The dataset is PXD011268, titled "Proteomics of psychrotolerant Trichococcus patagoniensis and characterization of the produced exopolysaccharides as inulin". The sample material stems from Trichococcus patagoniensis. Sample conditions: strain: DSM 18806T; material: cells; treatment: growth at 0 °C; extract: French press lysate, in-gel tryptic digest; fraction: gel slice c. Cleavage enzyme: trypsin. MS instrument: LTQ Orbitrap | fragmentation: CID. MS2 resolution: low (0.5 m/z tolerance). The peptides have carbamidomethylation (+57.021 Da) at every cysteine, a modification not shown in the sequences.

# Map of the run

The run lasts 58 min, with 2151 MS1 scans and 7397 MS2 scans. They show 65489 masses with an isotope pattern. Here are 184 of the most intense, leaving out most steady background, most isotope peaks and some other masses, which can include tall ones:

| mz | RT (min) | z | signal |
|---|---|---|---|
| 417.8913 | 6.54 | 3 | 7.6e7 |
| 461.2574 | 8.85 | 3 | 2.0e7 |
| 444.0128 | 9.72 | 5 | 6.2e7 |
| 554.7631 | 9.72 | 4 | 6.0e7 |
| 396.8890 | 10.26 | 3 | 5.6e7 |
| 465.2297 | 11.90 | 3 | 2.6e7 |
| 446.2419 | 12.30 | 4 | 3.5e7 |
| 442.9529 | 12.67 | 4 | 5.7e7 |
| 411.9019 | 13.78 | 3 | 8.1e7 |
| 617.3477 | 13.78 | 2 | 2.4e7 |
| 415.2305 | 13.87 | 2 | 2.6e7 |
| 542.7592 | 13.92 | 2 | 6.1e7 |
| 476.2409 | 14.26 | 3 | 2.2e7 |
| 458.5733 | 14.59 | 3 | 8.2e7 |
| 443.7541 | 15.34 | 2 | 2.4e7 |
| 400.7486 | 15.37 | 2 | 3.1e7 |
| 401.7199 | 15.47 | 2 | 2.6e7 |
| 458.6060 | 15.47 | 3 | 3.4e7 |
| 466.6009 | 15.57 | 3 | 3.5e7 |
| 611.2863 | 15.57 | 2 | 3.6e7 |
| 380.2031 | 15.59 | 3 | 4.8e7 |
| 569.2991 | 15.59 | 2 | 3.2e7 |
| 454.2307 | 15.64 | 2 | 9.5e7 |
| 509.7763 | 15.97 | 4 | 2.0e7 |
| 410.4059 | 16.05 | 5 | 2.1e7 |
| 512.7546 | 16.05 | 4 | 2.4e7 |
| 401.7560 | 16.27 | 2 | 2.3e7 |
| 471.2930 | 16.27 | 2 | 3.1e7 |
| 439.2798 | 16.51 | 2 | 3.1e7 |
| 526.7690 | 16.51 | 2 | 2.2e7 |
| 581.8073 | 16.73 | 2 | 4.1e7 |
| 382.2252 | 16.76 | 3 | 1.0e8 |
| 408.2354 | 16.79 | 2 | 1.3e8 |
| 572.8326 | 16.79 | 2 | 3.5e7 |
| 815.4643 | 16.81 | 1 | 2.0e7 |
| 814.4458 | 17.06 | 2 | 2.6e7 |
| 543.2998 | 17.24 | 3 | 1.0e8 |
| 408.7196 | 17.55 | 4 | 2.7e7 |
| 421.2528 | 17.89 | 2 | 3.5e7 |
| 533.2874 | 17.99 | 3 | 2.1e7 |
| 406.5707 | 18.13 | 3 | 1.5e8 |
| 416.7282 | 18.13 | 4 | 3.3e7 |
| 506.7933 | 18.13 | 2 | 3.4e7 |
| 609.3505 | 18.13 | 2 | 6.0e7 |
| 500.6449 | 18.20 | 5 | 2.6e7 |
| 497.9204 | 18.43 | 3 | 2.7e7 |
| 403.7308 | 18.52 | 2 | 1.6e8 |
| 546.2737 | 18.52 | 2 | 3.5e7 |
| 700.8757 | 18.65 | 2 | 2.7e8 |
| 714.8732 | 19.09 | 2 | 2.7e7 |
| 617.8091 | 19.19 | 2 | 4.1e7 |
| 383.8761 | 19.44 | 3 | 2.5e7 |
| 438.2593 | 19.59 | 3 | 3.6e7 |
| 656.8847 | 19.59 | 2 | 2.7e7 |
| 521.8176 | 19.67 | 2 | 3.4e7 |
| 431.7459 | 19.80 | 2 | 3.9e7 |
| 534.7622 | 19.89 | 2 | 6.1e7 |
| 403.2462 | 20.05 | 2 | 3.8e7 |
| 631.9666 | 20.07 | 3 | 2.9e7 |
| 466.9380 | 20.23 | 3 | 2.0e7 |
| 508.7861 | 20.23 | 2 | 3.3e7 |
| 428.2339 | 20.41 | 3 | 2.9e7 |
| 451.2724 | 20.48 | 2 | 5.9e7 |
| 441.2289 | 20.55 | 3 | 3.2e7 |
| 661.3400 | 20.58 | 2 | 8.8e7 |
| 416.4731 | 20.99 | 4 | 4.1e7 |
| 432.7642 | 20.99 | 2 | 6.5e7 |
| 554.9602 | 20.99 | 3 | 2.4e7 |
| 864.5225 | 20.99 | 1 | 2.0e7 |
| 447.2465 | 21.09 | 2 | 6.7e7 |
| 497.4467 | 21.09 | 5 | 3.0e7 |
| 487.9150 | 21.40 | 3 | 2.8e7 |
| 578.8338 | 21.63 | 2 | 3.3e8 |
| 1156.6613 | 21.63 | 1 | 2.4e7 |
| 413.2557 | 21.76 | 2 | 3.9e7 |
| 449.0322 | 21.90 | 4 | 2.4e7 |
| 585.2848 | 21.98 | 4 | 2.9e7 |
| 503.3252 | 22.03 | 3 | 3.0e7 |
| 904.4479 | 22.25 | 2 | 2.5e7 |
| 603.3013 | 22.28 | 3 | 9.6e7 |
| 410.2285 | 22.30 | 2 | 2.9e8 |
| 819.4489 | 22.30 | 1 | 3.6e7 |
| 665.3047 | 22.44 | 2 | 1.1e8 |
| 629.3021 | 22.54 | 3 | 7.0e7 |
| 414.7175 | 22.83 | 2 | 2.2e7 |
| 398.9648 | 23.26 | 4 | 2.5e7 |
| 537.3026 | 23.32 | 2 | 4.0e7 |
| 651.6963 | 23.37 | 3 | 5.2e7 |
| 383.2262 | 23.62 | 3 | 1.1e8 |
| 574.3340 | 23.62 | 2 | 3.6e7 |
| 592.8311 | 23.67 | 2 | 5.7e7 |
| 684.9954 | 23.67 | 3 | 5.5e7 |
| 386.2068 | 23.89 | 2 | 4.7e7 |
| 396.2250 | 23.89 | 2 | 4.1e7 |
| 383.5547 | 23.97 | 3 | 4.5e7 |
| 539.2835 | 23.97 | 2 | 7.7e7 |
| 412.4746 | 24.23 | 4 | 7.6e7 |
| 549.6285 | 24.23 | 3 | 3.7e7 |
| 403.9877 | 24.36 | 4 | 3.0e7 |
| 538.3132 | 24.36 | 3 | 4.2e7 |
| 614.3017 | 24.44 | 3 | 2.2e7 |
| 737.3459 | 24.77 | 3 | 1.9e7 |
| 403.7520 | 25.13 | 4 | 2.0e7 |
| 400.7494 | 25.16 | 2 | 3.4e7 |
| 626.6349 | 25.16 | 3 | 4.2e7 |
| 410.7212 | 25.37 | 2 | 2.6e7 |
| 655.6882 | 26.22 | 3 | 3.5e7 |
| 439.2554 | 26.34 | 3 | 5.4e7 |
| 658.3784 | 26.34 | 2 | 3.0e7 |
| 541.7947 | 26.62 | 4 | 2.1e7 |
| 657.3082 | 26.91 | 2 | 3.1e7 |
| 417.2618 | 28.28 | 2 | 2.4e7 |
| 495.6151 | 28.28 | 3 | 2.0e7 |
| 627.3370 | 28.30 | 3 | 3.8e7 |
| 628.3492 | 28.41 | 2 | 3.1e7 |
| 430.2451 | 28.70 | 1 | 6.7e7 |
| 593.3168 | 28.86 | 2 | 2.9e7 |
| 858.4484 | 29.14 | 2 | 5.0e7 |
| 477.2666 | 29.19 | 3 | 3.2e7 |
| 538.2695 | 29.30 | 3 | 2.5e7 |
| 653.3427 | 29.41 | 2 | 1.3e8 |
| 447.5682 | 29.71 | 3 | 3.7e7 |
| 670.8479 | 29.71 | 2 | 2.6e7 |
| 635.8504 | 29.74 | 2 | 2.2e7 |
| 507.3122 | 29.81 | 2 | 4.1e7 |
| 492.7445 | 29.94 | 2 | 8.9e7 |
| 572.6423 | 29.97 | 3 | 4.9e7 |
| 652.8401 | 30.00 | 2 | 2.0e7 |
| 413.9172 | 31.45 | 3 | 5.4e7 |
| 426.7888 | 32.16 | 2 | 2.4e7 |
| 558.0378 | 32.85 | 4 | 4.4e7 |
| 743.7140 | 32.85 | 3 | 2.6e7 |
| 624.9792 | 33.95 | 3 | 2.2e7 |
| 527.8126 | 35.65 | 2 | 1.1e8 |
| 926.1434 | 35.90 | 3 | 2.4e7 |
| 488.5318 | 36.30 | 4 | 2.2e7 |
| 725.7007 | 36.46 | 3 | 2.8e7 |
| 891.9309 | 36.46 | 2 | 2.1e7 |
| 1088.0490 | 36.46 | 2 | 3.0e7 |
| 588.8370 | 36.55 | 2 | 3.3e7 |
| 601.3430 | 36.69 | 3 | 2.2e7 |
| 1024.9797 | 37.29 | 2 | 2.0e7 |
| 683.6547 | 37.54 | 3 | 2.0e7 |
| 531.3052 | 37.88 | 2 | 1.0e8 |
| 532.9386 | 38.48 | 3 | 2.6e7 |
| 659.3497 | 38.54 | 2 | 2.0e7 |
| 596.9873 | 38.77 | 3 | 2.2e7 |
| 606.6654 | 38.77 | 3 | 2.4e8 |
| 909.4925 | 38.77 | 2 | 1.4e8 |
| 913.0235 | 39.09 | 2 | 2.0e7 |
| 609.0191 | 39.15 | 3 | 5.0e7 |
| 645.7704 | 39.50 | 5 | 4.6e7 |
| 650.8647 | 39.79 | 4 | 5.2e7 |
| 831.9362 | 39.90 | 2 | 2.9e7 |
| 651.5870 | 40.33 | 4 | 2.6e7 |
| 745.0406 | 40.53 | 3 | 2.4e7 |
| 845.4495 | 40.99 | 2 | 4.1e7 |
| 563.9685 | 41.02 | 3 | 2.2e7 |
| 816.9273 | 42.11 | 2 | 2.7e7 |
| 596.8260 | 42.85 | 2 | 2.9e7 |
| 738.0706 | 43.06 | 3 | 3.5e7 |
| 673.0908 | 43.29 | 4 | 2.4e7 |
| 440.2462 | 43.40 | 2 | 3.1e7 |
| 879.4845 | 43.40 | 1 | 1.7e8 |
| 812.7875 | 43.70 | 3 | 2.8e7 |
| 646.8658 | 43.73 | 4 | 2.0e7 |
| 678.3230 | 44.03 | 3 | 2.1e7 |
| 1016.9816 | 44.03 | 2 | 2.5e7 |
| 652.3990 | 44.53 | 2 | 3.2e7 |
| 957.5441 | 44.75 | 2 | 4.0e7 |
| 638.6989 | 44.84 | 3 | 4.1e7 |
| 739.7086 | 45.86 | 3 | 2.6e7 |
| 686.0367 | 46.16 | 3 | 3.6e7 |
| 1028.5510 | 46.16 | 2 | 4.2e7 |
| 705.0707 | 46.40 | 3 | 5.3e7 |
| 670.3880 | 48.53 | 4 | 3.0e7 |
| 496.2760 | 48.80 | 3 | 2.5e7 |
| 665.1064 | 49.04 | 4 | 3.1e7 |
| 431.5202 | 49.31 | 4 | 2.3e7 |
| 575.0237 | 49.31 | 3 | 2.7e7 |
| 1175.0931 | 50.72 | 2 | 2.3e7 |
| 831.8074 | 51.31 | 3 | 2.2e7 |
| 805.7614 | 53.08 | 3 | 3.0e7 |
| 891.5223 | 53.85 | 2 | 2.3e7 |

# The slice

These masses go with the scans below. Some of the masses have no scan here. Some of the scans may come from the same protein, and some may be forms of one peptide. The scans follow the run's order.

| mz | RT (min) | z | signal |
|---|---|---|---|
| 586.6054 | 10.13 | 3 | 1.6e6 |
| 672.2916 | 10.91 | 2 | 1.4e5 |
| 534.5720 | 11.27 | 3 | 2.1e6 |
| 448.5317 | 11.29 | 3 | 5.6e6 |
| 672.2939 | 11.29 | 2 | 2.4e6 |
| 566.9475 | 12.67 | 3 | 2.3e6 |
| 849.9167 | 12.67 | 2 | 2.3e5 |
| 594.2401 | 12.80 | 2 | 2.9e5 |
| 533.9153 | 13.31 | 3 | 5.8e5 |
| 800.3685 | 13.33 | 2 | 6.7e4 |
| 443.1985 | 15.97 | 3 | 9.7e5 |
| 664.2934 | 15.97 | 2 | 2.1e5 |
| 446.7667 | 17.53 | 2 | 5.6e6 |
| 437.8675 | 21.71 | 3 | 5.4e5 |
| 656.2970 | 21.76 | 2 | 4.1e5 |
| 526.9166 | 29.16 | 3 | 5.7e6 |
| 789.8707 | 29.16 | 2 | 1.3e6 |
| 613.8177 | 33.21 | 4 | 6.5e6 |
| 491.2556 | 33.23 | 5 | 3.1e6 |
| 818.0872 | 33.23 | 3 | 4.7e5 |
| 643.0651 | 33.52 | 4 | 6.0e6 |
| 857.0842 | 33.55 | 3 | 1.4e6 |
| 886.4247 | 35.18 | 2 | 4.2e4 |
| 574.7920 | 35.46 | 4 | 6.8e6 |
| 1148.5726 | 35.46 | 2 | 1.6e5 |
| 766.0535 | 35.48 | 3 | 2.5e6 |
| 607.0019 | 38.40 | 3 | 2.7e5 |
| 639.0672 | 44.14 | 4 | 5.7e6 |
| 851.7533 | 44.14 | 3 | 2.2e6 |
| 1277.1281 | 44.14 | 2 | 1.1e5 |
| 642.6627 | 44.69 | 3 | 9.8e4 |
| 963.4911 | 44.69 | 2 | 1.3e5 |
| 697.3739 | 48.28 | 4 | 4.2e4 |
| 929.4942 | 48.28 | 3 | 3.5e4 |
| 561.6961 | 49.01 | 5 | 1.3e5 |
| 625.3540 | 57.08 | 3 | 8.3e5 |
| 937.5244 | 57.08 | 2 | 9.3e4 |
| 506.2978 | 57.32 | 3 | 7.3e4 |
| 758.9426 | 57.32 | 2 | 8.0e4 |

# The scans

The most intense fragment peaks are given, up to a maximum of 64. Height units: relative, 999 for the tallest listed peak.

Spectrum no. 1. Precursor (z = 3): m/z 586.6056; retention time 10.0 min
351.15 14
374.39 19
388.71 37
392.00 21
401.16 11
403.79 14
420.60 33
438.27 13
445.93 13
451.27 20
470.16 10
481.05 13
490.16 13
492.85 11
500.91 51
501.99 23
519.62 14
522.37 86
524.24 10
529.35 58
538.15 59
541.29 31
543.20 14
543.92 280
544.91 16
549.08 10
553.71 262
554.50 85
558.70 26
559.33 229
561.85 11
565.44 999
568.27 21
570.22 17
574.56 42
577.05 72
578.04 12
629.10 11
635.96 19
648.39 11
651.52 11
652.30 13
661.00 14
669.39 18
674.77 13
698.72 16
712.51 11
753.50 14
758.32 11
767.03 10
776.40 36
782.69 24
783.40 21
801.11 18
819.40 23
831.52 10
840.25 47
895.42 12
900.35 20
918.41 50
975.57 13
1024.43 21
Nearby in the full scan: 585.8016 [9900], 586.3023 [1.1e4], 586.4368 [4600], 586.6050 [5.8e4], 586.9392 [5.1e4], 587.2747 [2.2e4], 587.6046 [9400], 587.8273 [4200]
Candidates, best first: {"ELRDM(ox)TGVGMM(diox)DAKR": "likely, 80%"}
Fragment annotation:
* 543.92 = y14^3+
* 553.71 = b10^2+
* 918.41 = b8
* 840.25 = y7
* 420.60 = y7^2+
* 819.40 = b7
* 783.40 = y6

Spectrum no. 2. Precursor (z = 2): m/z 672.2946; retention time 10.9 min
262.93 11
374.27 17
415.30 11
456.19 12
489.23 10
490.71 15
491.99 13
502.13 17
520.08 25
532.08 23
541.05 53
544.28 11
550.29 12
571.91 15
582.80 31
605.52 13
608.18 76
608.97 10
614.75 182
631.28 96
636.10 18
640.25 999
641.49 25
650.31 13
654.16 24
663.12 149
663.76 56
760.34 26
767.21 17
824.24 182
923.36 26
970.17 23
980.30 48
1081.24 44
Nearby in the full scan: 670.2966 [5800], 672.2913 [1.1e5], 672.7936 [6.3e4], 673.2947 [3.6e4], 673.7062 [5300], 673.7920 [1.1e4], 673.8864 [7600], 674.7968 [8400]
Candidates, best first: {"DM(ox)TGVGMM(ox)DAKR": "likely, 80%", "DM(ox)TGVGM(ox)MDAKR": "unlikely, 20%"}
Fragment annotation (top candidate):
* 824.24 = y7
* 614.75 = y11^2+
* 663.12 = prec-H2O^2+
* 541.05 = y10^2+
* 980.30 = y9
* 1081.24 = y10
* 923.36 = y8
* 520.08 = b5
* 970.17 = b9
* 532.08 = y10-H2O^2+
* 262.93 = b2

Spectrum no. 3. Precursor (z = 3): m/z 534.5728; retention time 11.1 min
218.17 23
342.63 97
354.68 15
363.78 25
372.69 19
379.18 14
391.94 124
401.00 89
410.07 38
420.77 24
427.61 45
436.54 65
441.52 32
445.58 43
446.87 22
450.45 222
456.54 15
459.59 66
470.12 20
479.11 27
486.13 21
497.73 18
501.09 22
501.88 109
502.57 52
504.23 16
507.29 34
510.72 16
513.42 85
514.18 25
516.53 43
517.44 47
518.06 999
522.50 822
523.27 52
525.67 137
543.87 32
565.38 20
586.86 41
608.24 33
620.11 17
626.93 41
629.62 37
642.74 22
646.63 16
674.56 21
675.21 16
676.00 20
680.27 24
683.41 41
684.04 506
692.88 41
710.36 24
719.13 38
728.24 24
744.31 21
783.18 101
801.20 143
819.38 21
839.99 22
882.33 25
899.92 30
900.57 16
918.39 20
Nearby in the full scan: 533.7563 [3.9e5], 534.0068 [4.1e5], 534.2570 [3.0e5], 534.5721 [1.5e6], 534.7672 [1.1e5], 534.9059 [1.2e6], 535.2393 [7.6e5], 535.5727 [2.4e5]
Candidates, best first: {"ELRDM(ox)TGVGMM(diox)DAK": "possible, 50%", "ELRDM(ox)TGVGM(diox)MDAK": "possible, 40%"}
Fragment annotation (top candidate):
* 684.04 = y6
* 450.45 = b8-H2O^2+
* 801.20 = b7-H2O
* 391.94 = y7^2+
* 783.18 = y7
* 342.63 = y6^2+
* 401.00 = b7-H2O^2+
* 459.59 = b8^2+
* 410.07 = b7^2+
* 680.27 = y12^2+
* 819.38 = b7
* 918.39 = b8

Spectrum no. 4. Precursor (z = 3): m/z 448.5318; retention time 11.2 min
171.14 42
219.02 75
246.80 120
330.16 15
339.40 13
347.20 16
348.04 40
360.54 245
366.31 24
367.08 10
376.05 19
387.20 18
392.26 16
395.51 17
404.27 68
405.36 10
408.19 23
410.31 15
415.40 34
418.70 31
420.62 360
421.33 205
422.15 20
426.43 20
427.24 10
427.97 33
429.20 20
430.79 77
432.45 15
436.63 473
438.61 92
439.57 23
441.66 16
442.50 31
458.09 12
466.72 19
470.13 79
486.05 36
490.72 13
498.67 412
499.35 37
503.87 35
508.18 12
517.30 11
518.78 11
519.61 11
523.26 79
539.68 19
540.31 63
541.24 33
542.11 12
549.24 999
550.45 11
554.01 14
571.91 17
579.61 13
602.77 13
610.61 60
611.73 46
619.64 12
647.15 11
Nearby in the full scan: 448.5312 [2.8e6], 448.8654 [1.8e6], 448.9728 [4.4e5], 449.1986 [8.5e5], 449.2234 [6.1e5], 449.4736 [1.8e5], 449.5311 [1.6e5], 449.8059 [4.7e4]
Candidates, best first: {"DMTGVGM(ox)M(ox)DAKR": "probable, 90%"}
Fragment annotation:
* 549.24 = y10^2+
* 498.67 = y9^2+
* 420.62 = y7^2+
* 360.54 = y10-H2O^3+
* 246.80 = b2
* 470.13 = y8^2+
* 348.04 = b3
* 503.87 = b5
* 427.97 = b8^2+

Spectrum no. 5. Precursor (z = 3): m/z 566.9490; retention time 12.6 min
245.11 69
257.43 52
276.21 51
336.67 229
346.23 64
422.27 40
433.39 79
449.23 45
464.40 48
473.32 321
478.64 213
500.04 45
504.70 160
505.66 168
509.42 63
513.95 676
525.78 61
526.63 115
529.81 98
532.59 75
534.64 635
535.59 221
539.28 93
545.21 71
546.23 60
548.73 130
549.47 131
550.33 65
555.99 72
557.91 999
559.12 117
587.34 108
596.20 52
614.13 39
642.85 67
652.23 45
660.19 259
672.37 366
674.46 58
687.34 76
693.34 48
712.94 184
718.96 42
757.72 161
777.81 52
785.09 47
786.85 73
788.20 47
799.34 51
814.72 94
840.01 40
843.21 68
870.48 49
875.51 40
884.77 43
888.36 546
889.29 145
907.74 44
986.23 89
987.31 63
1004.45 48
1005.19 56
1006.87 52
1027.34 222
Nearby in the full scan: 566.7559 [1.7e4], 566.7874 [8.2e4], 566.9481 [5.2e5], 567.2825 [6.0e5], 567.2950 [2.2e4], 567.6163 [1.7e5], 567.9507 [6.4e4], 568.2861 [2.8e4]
Candidates, best first: {"ALEEKAANEAPAAEER": "confident, 99%"}
Fragment annotation:
* 513.95 = b10^2+
* 672.37 = y6
* 336.67 = y6^2+
* 1027.34 = b10
* 478.64 = b9^2+
* 757.72 = y14^2+
* 814.72 = y15^2+
* 986.23 = y9
* 987.31 = y9 13C
* 693.34 = y13^2+

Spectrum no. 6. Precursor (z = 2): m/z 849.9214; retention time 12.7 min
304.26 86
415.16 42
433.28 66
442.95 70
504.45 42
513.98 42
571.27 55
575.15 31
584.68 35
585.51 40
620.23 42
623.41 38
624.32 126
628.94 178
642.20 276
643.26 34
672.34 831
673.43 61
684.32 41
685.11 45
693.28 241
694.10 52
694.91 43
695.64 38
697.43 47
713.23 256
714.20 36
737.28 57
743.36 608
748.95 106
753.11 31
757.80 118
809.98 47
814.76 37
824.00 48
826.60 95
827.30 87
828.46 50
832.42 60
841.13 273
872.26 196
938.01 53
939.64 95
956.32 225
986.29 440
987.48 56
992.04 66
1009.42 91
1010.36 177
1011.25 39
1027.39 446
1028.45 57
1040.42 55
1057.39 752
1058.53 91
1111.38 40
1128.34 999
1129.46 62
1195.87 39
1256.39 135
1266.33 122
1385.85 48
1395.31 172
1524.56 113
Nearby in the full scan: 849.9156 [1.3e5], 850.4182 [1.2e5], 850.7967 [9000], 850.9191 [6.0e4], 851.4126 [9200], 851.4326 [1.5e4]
Same neutral mass as scan 5, at another charge and at about the same time. Shared peaks include scan 5's b10, y6, y9, y13^2+ and y14^2+.
Candidates, best first: {"ALEEKAANEAPAAEER": "confident, 99%"}
Fragment annotation:
* 1128.34 = y11
* 672.34 = y6
* 1057.39 = y10
* 743.36 = y7
* 1027.39 = b10
* 986.29 = y9
* 642.20 = b6
* 713.23 = b7
* 693.28 = y13^2+
* 956.32 = b9
* 872.26 = y8
* 628.94 = y12^2+
* 1010.36 = b10-NH3
* 1256.39 = y12
* 624.32 = b6-H2O
* 757.80 = y14^2+
* 1524.56 = b15
* 748.95 = y14-H2O^2+
* 1058.53 = y10 13C
* 1009.42 = b10-H2O
* 827.30 = b8
* 442.95 = b4
* 1129.46 = y11 13C
* 673.43 = y6 13C
* 1028.45 = b10 13C
* 987.48 = y9 13C
* 571.27 = b5
* 828.46 = b8 13C
* 1111.38 = y11-NH3
* 1011.25 = b10-NH3 13C
* 714.20 = b7 13C
* 643.26 = b6 13C
* 575.15 = y5

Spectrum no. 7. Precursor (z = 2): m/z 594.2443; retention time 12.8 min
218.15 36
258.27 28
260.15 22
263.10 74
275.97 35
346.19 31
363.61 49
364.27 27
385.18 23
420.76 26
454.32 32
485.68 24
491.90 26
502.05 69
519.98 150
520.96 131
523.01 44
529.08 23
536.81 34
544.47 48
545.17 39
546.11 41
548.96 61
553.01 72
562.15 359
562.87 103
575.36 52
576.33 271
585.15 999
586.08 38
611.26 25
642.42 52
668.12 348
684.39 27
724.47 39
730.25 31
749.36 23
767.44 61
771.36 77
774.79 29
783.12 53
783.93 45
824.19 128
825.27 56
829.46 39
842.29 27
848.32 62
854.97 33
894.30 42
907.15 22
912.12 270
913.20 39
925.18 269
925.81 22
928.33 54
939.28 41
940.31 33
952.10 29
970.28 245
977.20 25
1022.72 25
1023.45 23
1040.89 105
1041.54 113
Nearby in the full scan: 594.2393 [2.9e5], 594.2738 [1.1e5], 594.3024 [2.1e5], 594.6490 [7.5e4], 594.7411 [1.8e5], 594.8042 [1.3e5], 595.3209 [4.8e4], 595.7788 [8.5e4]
Candidates, best first: {"DM(ox)TGVGM(ox)MDAK": "probable, 85%", "DM(ox)TGVGMM(ox)DAK": "unlikely, 15%"}
Fragment annotation (top candidate):
* 585.15 = prec-H2O^2+
* 668.12 = y6
* 925.18 = y9
* 970.28 = b9
* 519.98 = b5
* 824.19 = y8
* 263.10 = b2
* 502.05 = b5-H2O
* 825.27 = y8 13C
* 218.15 = y2
* 952.10 = b9-H2O
* 611.26 = y5

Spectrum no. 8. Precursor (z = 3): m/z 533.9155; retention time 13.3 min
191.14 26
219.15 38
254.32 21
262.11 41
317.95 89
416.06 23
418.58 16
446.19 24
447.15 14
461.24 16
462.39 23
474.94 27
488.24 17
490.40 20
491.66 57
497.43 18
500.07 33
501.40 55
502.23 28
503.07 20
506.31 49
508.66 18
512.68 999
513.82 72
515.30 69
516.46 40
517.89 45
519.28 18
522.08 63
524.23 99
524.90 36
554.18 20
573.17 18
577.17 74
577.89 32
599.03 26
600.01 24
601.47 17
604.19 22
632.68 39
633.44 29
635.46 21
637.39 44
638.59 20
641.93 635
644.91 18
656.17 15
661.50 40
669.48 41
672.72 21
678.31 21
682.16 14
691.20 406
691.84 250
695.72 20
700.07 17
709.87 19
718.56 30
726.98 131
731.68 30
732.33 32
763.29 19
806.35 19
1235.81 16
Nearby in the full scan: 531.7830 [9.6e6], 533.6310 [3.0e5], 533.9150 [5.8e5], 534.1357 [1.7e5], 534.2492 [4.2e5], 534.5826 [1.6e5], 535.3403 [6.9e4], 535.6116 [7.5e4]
Candidates, best first: {"M(ox)AVEETGRGVYEDK": "confident, 99%"}
Fragment annotation:
* 512.68 = y9^2+
* 641.93 = y11^2+
* 691.20 = y12^2+
* 726.98 = y13^2+
* 524.23 = b10^2+
* 317.95 = b3
* 577.17 = y10^2+
* 262.11 = y2
* 219.15 = b2
* 191.14 = a2
* 462.39 = y8^2+

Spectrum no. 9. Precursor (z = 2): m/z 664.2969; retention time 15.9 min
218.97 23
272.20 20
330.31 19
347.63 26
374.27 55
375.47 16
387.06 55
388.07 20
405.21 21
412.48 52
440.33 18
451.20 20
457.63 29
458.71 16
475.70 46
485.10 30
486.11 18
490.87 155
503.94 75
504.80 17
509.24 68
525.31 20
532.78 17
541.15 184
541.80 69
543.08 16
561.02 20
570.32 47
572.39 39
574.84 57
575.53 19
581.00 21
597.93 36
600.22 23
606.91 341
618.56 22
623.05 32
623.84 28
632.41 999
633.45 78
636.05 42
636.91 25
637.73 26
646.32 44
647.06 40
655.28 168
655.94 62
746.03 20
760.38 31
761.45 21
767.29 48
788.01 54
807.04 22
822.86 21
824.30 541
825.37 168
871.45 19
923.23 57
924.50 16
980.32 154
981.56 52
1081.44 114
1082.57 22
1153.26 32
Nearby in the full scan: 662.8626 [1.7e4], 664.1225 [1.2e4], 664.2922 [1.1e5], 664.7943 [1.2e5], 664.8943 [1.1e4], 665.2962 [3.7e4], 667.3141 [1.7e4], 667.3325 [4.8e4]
Candidates, best first: {"DMTGVGMM(ox)DAKR": "probable, 90%", "DMTGVGM(ox)MDAKR": "unlikely, 5%"}
Fragment annotation (top candidate):
* 824.30 = y7
* 606.91 = y11^2+
* 541.15 = y10^2+
* 655.28 = prec-H2O^2+
* 825.37 = y7 13C
* 490.87 = y9^2+
* 980.32 = y9
* 1081.44 = y10
* 923.23 = y8
* 387.06 = b4-H2O
* 374.27 = y3
* 767.29 = y6
* 636.05 = y5
* 1153.26 = b11
* 218.97 = a2
* 1082.57 = y10 13C
* 405.21 = b4
* 561.02 = b6
* 388.07 = b4-H2O 13C
* 375.47 = y3 13C

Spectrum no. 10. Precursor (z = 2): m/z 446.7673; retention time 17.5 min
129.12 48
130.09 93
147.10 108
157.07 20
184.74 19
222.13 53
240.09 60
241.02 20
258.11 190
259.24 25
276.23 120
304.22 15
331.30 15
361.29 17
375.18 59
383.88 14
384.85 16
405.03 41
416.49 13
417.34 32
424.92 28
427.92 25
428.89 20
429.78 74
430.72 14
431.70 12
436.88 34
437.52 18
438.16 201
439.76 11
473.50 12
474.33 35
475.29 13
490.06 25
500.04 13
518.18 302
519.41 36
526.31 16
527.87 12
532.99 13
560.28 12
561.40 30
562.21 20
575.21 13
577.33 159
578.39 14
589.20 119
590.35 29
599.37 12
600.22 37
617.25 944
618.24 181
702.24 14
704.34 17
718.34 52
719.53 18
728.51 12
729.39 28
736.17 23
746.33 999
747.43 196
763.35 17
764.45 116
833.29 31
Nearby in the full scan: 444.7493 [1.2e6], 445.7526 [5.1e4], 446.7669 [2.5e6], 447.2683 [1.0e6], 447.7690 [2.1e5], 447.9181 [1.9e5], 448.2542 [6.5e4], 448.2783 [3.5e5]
Candidates, best first: {"RFTIVEK": "probable, 90%"}
Fragment annotation:
* 746.33 = b6
* 617.25 = b5
* 518.18 = b4
* 747.43 = b6 13C
* 258.11 = y2-H2O
* 618.24 = b5 13C
* 276.23 = y2 or a2
* 589.20 = y5
* 147.10 = y1
* 130.09 = y1-NH3
* 375.18 = y3
* 405.03 = b3
* 600.22 = b5-NH3
* 590.35 = y5 13C
* 729.39 = b6-NH3

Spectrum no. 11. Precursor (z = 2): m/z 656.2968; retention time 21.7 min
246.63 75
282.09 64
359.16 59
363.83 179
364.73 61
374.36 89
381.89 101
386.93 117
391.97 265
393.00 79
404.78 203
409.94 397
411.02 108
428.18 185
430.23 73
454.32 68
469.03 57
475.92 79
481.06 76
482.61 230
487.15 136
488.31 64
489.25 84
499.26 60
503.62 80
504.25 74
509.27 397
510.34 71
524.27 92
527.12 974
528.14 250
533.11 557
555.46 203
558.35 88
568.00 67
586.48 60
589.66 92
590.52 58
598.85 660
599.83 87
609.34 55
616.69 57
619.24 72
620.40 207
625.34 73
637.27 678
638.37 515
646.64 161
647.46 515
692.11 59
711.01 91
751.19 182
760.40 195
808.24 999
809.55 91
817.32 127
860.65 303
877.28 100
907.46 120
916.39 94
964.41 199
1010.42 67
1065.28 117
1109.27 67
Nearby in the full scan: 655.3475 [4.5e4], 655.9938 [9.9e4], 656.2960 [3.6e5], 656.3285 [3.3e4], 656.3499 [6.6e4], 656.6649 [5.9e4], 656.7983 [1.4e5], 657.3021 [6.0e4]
Relative to scan 9, this peptide measures about 16.00 Da lighter. Recurring here: scan 9's y3. Shifted by that mass: scan 9's y5 to 620.40, y6 to 751.19, y7 to 808.24, y8 to 907.46, y9 to 964.41.
Candidates, best first: {"DMTGVGMMDAKR": "confident, 99%"}
Fragment annotation:
* 808.24 = y7
* 598.85 = y11^2+
* 533.11 = y10^2+
* 647.46 = prec-H2O^2+
* 482.61 = y9^2+
* 620.40 = y5
* 404.78 = y7^2+ or b4
* 964.41 = y9
* 751.19 = y6
* 907.46 = y8
* 1065.28 = y10
* 386.93 = b4-H2O
* 374.36 = y3
* 489.25 = y4
* 504.25 = b5
* 454.32 = y8^2+
* 692.11 = b7

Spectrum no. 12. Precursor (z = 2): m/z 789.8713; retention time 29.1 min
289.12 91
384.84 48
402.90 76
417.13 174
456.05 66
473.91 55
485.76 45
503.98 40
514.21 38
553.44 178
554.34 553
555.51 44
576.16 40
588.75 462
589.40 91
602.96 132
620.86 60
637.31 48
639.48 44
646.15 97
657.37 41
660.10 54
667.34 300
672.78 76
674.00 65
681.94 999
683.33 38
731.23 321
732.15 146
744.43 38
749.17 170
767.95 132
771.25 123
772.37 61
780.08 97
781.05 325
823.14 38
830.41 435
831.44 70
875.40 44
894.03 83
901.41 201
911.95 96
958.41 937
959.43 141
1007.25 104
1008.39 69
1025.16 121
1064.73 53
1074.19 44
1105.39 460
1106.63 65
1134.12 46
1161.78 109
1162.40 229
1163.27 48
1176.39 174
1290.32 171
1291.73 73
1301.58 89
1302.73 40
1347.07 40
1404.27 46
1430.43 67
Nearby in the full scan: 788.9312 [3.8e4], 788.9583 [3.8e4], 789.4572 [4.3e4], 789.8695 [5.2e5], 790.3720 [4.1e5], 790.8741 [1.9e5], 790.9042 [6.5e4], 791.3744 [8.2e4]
Candidates, best first: {"TDADAFGAYLHQGGR": "confident, 99%"}
Fragment annotation:
* 681.94 = y13^2+
* 958.41 = y9
* 554.34 = y5
* 588.75 = y11^2+
* 1105.39 = y10
* 830.41 = y7
* 781.05 = prec-H2O^2+
* 731.23 = b8-H2O
* 667.34 = y6
* 1162.40 = b11
* 901.41 = y8
* 553.44 = y10^2+
* 1176.39 = y11
* 417.13 = y4
* 1290.32 = b12
* 749.17 = b8
* 732.15 = b8-H2O 13C
* 959.43 = y9 13C
* 602.96 = b6-H2O
* 1025.16 = b10
* 1007.25 = b10-H2O
* 646.15 = y12^2+ or b12^2+
* 289.12 = y3
* 402.90 = b4
* 831.44 = y7 13C
* 1008.39 = b10-H2O 13C
* 456.05 = b5-H2O
* 473.91 = b5
* 660.10 = b7-H2O
* 1163.27 = b11 13C
* 555.51 = y5 13C

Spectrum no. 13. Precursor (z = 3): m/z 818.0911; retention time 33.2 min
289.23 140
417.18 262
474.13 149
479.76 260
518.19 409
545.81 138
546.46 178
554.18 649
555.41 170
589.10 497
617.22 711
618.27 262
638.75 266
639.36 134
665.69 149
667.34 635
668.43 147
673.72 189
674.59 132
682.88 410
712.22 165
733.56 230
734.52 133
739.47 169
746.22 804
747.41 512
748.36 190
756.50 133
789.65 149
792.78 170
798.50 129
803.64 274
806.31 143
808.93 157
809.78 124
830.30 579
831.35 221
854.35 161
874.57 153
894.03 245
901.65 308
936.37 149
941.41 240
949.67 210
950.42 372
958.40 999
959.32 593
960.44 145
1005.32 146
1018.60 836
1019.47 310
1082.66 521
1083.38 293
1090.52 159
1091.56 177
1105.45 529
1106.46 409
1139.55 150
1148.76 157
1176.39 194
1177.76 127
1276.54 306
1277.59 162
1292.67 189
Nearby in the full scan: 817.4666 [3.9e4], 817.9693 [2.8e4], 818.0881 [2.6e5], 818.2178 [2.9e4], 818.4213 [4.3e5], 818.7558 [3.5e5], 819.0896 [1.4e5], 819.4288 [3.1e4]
Against scan 12, the neutral mass is about 873.52 Da heavier. Recurring here: that scan's y4, y5, y6, y7, y9, y10, y11 and y11^2+. Shifted by that mass: scan 12's b4 to 1276.54 (b11 here).
Candidates, best first: {"RFTIVEKTDADAFGAYLHQGGR": "confident, 99%"}
Fragment annotation:
* 958.40 = y9
* 1018.60 = b18^2+
* 746.22 = b6
* 617.22 = b5
* 554.18 = y5
* 667.34 = y6
* 959.32 = y9 13C
* 830.30 = y7
* 1105.45 = y10
* 1082.66 = b19^2+
* 589.10 = y11^2+
* 518.19 = b4
* 1106.46 = y10 13C
* 950.42 = b17^2+
* 1276.54 = b11
* 638.75 = b11^2+
* 417.18 = y4
* 618.27 = b5 13C
* 479.76 = y9^2+
* 831.35 = y7 13C
* 1176.39 = y11
* 739.47 = y14^2+ or b13-NH3^2+
* 1277.59 = b11 13C
* 854.35 = y16^2+
* 1090.52 = b9
* 1148.76 = y21^2+
* 874.57 = b7
* 1139.55 = b21^2+ or y21-H2O^2+
* 789.65 = y15^2+
* 668.43 = y6 13C
* 545.81 = b9^2+

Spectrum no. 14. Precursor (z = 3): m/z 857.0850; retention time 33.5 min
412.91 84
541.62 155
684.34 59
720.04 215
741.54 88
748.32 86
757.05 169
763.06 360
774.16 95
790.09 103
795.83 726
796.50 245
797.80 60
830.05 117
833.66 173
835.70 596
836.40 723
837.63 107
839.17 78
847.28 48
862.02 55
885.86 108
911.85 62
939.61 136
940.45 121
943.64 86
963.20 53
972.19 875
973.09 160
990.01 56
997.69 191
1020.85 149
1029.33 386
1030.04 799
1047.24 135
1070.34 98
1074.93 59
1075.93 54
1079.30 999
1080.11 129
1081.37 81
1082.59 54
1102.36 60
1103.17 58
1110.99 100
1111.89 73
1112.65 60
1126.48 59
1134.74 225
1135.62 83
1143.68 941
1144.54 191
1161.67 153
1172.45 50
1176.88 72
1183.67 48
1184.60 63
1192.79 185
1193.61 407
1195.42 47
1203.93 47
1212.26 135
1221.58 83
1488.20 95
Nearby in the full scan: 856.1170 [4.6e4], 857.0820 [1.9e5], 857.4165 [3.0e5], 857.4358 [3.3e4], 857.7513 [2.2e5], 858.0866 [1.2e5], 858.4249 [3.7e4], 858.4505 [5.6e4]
Candidates, best first: {"ALVEVDGDM(ox)EKAVDYLRENGMAK": "confident, 98%"}
Fragment annotation:
* 1079.30 = y19^2+
* 1143.68 = y20^2+
* 972.19 = y17^2+
* 795.83 = y21^3+
* 1029.33 = y18^2+
* 763.06 = y20^3+
* 1134.74 = y20-H2O^2+
* 720.04 = y19^3+
* 833.66 = y22^3+
* 541.62 = y9^2+
* 1212.26 = b22^2+
* 885.86 = y15^2+
* 1110.99 = b20^2+
* 748.32 = y13^2+
* 943.64 = y16^2+
* 1081.37 = y9
* 1176.88 = b21^2+
* 684.34 = b7

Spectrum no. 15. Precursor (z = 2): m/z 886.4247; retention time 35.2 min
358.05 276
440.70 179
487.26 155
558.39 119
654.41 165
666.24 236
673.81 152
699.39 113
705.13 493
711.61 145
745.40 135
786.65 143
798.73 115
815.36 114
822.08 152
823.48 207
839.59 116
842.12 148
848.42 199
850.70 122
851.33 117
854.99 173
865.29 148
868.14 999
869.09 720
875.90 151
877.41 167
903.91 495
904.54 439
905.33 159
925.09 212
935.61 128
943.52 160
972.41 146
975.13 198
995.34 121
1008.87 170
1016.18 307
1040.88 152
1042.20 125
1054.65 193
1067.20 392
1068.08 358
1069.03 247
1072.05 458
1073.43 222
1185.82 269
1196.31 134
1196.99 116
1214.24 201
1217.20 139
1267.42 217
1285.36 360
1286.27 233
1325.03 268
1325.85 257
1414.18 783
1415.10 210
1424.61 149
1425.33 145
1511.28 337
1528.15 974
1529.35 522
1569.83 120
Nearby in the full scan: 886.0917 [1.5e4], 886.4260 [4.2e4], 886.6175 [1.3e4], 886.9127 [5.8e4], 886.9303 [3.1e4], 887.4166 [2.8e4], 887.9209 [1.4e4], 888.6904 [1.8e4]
Candidates, best first: {"EAFVEEYGFNVENPK": "probable, 90%"}
Fragment annotation:
* 868.14 = b7
* 1414.18 = b12
* 869.09 = b7 13C
* 705.13 = b6
* 1072.05 = b9
* 904.54 = y8
* 1067.20 = y9
* 1285.36 = b11
* 358.05 = y3
* 1286.27 = b11 13C
* 1267.42 = b11-H2O
* 925.09 = b8
* 1415.10 = b12 13C
* 877.41 = prec-H2O^2+
* 487.26 = y4
* 1424.61 = y12
* 1196.31 = y10

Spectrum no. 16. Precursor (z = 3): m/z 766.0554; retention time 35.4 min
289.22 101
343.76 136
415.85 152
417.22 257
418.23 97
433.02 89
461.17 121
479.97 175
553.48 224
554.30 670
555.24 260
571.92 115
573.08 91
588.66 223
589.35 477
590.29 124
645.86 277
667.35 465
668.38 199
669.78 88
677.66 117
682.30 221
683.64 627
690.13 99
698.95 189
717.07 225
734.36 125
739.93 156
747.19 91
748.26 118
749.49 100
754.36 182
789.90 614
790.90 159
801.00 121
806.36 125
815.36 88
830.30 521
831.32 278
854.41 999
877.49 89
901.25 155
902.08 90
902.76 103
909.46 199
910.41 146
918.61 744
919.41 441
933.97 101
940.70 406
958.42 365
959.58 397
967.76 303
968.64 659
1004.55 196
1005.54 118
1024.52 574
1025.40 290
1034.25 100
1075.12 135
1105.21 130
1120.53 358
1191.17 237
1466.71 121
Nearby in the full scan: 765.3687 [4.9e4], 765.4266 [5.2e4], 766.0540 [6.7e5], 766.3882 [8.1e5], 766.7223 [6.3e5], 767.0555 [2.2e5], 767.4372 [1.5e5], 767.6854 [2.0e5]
Relative to scan 13, the neutral mass is about 156.11 Da lighter. Shared peaks include scan 13's y5, y6, y7, y9, y9^2+, y11^2+, y15^2+ and y16^2+. Shifted by that mass, divided by the ion's charge: scan 13's b5 to 461.17 (b4 here), b11 to 1120.53 (b10 here), b18^2+ to 940.70 (b17^2+ here), b19^2+ to 1004.55 (b18^2+ here).
Candidates, best first: {"FTIVEKTDADAFGAYLHQGGR": "confident, 99%"}
Fragment annotation:
* 854.41 = y16^2+
* 918.61 = y17^2+
* 554.30 = y5
* 683.64 = y19^3+
* 789.90 = y15^2+
* 1024.52 = y19^2+
* 830.30 = y7
* 667.35 = y6
* 940.70 = b17^2+
* 958.42 = y9
* 1120.53 = b10
* 967.76 = y18^2+
* 831.32 = y7 13C
* 555.24 = y5 13C
* 417.22 = y4
* 717.07 = y20^3+
* 553.48 = y10^2+
* 588.66 = y11^2+
* 682.30 = y13^2+
* 668.38 = y6 13C
* 909.46 = y17-H2O^2+
* 1004.55 = b18^2+
* 479.97 = y9^2+
* 415.85 = y7^2+
* 1075.12 = y20^2+
* 734.36 = b14^2+
* 806.36 = b15-H2O^2+
* 461.17 = b4
* 1466.71 = b14
* 289.22 = y3
* 418.23 = y4 13C
* 815.36 = b15^2+
* 669.78 = b12^2+

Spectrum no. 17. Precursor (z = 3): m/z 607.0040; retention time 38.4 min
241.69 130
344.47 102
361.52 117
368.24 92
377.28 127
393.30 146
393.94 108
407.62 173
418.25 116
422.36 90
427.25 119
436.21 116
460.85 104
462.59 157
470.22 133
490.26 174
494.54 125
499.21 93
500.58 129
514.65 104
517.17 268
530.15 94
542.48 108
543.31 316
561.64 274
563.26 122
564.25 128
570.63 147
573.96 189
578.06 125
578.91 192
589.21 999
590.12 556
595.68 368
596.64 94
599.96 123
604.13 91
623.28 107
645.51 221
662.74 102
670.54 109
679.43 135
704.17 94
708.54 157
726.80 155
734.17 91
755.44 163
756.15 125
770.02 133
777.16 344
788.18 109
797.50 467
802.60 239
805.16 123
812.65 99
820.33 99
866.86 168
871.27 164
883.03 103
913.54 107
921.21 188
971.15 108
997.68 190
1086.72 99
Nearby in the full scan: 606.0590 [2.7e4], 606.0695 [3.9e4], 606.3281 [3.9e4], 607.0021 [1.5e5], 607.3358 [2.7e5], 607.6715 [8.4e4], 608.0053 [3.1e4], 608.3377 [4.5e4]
Candidates, best first: {"KPNQQGLFGIIQGAGYK": "probable, 90%"}
Fragment annotation:
* 797.50 = y15^2+
* 755.44 = b15^2+
* 542.48 = b10^2+
* 623.28 = y6
* 913.54 = b8

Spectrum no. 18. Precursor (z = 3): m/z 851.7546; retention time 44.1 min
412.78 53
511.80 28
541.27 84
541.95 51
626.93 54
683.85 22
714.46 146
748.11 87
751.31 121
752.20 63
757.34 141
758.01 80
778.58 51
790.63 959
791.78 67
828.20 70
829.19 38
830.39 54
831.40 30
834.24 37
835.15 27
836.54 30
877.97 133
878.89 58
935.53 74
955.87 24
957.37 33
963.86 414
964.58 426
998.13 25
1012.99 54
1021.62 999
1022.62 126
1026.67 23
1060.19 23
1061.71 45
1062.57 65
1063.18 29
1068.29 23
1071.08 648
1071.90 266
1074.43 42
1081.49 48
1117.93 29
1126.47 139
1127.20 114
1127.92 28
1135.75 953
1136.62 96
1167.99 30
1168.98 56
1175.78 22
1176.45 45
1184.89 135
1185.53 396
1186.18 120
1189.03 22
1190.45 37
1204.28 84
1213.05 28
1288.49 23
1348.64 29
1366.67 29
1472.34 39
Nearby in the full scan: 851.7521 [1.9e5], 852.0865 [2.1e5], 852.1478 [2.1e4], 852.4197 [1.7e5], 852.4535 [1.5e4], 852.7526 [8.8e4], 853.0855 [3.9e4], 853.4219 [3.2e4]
Against scan 14, this peptide measures about 15.99 Da lighter. The peaks in common include that scan's y9, y9^2+ and y13^2+. Moved by the same mass, divided by the ion's charge: scan 14's b22^2+ to 1204.28, y15^2+ to 877.97, y16^2+ to 935.53, y17^2+ to 963.86, y18^2+ to 1021.62.
Candidates, best first: {"ALVEVDGDMEKAVDYLRENGMAK": "confident, 99%"}
Fragment annotation:
* 1021.62 = y18^2+
* 790.63 = y21^3+
* 1135.75 = y20^2+
* 1071.08 = y19^2+
* 963.86 = y17^2+
* 1185.53 = y21^2+
* 714.46 = y19^3+
* 757.34 = y20^3+
* 1126.47 = y20-H2O^2+
* 877.97 = y15^2+
* 748.11 = y13^2+
* 541.27 = y9^2+
* 1204.28 = b22^2+
* 935.53 = y16^2+
* 1081.49 = y9
* 1074.43 = b19^2+
* 1366.67 = y12
* 683.85 = y12^2+

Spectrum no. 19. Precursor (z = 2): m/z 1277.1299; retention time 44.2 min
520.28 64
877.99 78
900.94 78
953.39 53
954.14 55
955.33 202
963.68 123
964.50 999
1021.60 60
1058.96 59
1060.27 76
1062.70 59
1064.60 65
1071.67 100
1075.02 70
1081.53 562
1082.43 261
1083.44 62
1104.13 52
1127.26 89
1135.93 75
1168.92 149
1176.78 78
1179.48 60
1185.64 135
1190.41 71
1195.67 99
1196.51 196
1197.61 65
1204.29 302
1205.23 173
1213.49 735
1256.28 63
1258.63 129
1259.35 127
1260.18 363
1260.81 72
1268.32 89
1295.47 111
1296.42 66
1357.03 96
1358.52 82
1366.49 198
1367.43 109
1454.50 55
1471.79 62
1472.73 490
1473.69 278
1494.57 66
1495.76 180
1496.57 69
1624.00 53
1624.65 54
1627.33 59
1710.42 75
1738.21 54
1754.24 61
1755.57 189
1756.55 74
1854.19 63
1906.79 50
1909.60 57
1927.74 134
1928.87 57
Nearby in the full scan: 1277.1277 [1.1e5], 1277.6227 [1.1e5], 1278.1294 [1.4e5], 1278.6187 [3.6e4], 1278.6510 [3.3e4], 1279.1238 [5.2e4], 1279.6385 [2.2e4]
Same neutral mass as scan 18, in a different charge state and at about the same time. Recurring here: that scan's b22^2+, y9, y12, y15^2+ and y18^2+.
Candidates, best first: {"ALVEVDGDMEKAVDYLRENGMAK": "confident, 99%"}
Fragment annotation:
* 1081.53 = y9
* 1472.73 = b14
* 1204.29 = b22^2+
* 1473.69 = b14 13C
* 1082.43 = y9 13C
* 1366.49 = y12
* 1196.51 = y10
* 1258.63 = b12
* 1295.47 = y11
* 1367.43 = y12 13C
* 1268.32 = prec-H2O^2+
* 877.99 = y15^2+
* 1296.42 = y11 13C
* 1494.57 = y13
* 1197.61 = y10 13C
* 1064.60 = y9-NH3
* 520.28 = y5
* 1179.48 = y10-NH3
* 1021.60 = y18^2+
* 1454.50 = b14-H2O

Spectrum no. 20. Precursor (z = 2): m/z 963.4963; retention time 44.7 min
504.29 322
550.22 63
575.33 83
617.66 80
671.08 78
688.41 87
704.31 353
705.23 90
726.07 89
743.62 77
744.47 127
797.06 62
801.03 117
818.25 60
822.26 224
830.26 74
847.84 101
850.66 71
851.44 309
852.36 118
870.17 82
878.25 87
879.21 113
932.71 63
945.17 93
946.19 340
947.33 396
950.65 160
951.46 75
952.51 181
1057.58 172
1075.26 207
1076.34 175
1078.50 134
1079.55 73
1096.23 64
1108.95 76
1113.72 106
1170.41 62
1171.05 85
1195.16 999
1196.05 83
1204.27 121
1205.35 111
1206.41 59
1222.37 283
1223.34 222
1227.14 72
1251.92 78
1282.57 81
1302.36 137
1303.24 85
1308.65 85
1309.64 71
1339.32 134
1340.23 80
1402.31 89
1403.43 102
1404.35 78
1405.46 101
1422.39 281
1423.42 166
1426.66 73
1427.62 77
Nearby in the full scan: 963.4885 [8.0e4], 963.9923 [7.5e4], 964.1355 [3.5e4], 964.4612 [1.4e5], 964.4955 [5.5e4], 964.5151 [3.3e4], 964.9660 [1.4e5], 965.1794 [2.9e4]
Candidates, best first: {"GILTDSGGFQVFSLSQNR": "confident, 99%"}
Fragment annotation:
* 704.31 = y6
* 504.29 = y4
* 851.44 = y7
* 1222.37 = b12
* 1223.34 = b12 13C
* 1057.58 = b11-H2O
* 950.65 = y8
* 1078.50 = y9
* 852.36 = y7 13C
* 705.23 = y6 13C
* 1282.57 = y11
* 1427.62 = y13 13C
* 951.46 = y8 13C
* 830.26 = b9-H2O
* 1079.55 = y9 13C
* 1426.66 = y13

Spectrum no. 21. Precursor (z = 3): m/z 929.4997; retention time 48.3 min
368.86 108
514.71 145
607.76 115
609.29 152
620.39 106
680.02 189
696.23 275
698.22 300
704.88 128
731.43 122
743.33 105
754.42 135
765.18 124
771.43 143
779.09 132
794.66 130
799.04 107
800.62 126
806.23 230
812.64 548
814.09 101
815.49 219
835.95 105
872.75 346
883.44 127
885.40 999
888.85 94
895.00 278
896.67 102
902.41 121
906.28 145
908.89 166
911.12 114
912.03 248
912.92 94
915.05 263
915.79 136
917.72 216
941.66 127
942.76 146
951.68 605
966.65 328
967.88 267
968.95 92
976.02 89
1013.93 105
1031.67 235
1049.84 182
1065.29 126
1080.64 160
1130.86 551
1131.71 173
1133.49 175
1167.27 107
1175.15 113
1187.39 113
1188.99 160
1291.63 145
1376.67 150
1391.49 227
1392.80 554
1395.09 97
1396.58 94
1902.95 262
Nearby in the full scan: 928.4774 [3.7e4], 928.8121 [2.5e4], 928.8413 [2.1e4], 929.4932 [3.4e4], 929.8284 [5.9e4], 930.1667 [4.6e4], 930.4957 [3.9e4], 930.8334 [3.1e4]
Candidates, best first: {"LGEIITPHGTFQTPMFMPVGTLATVK": "probable, 90%"}
Fragment annotation:
* 885.40 = y9
* 951.68 = b17^2+
* 1130.86 = y21^2+
* 812.64 = b15^2+
* 872.75 = y24^3+
* 698.22 = b13^2+
* 1049.84 = b19^2+
* 1080.64 = y20^2+
* 609.29 = b6-H2O
* 771.43 = y8-NH3

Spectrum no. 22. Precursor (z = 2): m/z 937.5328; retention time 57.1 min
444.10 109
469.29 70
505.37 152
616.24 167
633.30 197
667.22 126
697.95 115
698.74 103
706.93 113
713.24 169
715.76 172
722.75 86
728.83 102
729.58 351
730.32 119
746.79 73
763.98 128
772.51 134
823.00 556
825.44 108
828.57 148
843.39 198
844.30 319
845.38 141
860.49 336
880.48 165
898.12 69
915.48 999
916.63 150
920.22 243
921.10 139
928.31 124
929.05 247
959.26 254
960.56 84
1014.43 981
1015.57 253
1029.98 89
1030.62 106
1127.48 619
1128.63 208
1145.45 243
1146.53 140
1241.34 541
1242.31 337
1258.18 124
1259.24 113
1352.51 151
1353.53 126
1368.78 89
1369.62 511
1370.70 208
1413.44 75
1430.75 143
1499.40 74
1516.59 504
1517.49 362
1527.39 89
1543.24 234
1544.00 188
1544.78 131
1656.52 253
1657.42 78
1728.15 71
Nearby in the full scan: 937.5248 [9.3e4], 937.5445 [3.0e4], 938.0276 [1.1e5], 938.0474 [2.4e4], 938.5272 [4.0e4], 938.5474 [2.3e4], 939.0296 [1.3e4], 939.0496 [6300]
Candidates, best first: {"NDKFQNLVADITAIIAK": "confident, 99%"}
Fragment annotation:
* 915.48 = y9
* 1014.43 = y10
* 1127.48 = y11
* 823.00 = y15^2+
* 1241.34 = y12
* 1369.62 = y13
* 1516.59 = y14
* 1517.49 = y14 13C
* 729.58 = y7
* 1242.31 = y12 13C
* 860.49 = b7
* 844.30 = y8
* 959.26 = b8
* 1015.57 = y10 13C
* 1145.45 = b10
* 1370.70 = y13 13C
* 1128.63 = y11 13C
* 843.39 = b7-NH3
* 633.30 = b5
* 715.76 = b13^2+
* 616.24 = y6
* 880.48 = y16^2+
* 916.63 = y9 13C
* 1430.75 = b13
* 845.38 = y8 13C
* 1146.53 = b10 13C
* 772.51 = b14^2+
* 928.31 = prec-H2O^2+
* 730.32 = b6-NH3
* 444.10 = y4
* 1413.44 = b13-NH3
* 898.12 = y9-NH3

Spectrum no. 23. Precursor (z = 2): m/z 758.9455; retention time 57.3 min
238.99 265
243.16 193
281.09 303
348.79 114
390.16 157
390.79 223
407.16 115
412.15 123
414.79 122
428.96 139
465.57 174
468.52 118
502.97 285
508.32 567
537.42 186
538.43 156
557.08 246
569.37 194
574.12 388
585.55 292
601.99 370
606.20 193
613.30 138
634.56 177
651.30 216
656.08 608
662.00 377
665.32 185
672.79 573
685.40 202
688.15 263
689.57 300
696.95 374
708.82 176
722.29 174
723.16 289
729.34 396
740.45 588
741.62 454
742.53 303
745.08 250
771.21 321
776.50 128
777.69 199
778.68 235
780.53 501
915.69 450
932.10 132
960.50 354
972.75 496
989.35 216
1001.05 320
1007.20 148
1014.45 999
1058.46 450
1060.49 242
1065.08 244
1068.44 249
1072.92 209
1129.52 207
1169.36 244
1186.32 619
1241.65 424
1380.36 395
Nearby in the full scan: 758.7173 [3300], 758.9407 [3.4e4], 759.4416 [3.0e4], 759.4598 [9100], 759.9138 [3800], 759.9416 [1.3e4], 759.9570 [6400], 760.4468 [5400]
Compared with scan 22, the neutral mass is about 357.17 Da lighter. The peaks in common include scan 22's y7, y9, y10 and y12. Moved by the same mass: scan 22's b7 to 502.97 (b4 here), b8 to 601.99 (b5 here).
Candidates, best first: {"FQNLVADITAIIAK": "confident, 99%"}
Fragment annotation:
* 1014.45 = y10
* 1186.32 = b11
* 915.69 = y9
* 1241.65 = y12
* 729.34 = y7
* 601.99 = b5
* 502.97 = b4
* 1169.36 = b11-NH3
* 685.40 = y13^2+
* 390.16 = b3

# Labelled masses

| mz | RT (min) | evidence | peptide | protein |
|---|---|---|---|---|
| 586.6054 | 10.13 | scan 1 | ELRDM(ox)TGVGMM(diox)DAKR (uncertain) | tsf, if the peptide is right |
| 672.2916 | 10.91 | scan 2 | DM(ox)TGVGMM(ox)DAKR (site uncertain) | tsf |
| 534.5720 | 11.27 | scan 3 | ELRDM(ox)TGVGMM(diox)DAK (site uncertain) | tsf |
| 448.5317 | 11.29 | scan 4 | DMTGVGM(ox)M(ox)DAKR | tsf |
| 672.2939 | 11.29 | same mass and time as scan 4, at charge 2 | DMTGVGM(ox)M(ox)DAKR | tsf |
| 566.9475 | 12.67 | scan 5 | ALEEKAANEAPAAEER | SSU ribosomal protein S1P (A0A2T5ILJ9) |
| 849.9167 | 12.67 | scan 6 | ALEEKAANEAPAAEER | SSU ribosomal protein S1P (A0A2T5ILJ9) |
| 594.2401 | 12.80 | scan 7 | DM(ox)TGVGM(ox)MDAK (site uncertain) | tsf |
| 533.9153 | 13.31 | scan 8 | M(ox)AVEETGRGVYEDK | Aldehyde-alcohol dehydrogenase (A0A2T5I843) |
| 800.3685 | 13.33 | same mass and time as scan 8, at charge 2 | M(ox)AVEETGRGVYEDK | Aldehyde-alcohol dehydrogenase (A0A2T5I843) |
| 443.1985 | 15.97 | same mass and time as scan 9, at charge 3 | DMTGVGMM(ox)DAKR (site uncertain) | tsf |
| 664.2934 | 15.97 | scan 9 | DMTGVGMM(ox)DAKR (site uncertain) | tsf |
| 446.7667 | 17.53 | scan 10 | RFTIVEK | tsf |
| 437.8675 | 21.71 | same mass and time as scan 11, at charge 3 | DMTGVGMMDAKR | tsf |
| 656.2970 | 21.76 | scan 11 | DMTGVGMMDAKR | tsf |
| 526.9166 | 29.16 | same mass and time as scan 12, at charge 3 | TDADAFGAYLHQGGR | tsf |
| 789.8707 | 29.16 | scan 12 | TDADAFGAYLHQGGR | tsf |
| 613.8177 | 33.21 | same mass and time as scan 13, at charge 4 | RFTIVEKTDADAFGAYLHQGGR | tsf |
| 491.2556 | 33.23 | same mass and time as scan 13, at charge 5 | RFTIVEKTDADAFGAYLHQGGR | tsf |
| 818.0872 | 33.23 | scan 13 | RFTIVEKTDADAFGAYLHQGGR | tsf |
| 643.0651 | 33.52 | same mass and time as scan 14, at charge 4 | ALVEVDGDM(ox)EKAVDYLRENGMAK | tsf |
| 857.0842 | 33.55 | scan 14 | ALVEVDGDM(ox)EKAVDYLRENGMAK | tsf |
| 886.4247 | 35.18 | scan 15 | EAFVEEYGFNVENPK | tgt |
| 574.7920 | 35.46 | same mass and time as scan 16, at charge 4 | FTIVEKTDADAFGAYLHQGGR | tsf |
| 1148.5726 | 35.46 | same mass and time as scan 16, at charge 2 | FTIVEKTDADAFGAYLHQGGR | tsf |
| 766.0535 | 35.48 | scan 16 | FTIVEKTDADAFGAYLHQGGR | tsf |
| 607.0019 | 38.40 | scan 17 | KPNQQGLFGIIQGAGYK | tgt |
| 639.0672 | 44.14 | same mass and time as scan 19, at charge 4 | ALVEVDGDMEKAVDYLRENGMAK | tsf |
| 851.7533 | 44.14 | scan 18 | ALVEVDGDMEKAVDYLRENGMAK | tsf |
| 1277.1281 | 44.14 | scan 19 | ALVEVDGDMEKAVDYLRENGMAK | tsf |
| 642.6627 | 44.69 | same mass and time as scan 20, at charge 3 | GILTDSGGFQVFSLSQNR | tgt |
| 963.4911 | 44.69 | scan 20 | GILTDSGGFQVFSLSQNR | tgt |
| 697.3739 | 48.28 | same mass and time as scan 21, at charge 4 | LGEIITPHGTFQTPMFMPVGTLATVK | tgt |
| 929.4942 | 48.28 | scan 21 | LGEIITPHGTFQTPMFMPVGTLATVK | tgt |
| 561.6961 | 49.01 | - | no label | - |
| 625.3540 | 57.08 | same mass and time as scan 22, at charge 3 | NDKFQNLVADITAIIAK | tsf |
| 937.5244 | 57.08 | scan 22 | NDKFQNLVADITAIIAK | tsf |
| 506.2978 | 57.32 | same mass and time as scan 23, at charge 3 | FQNLVADITAIIAK | tsf |
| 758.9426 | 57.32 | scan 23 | FQNLVADITAIIAK | tsf |

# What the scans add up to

- Scans 2, 3, 4, 7, 9, 10, 11, 12, 13, 14, 16, 18, 19, 22 and 23: 10 peptides of Elongation factor Ts (tsf, A0A2T5IK99). These scans cover residues 11-48, 86-102 and 140-161 of its 293 residues. Scan 1 may belong here too.
- Scans 15, 17, 20 and 21: 4 peptides of Queuine tRNA-ribosyltransferase (tgt, A0A2T5I7Z8). These scans cover residues 32-57, 103-120, 193-209 and 376-390 of its 392 residues.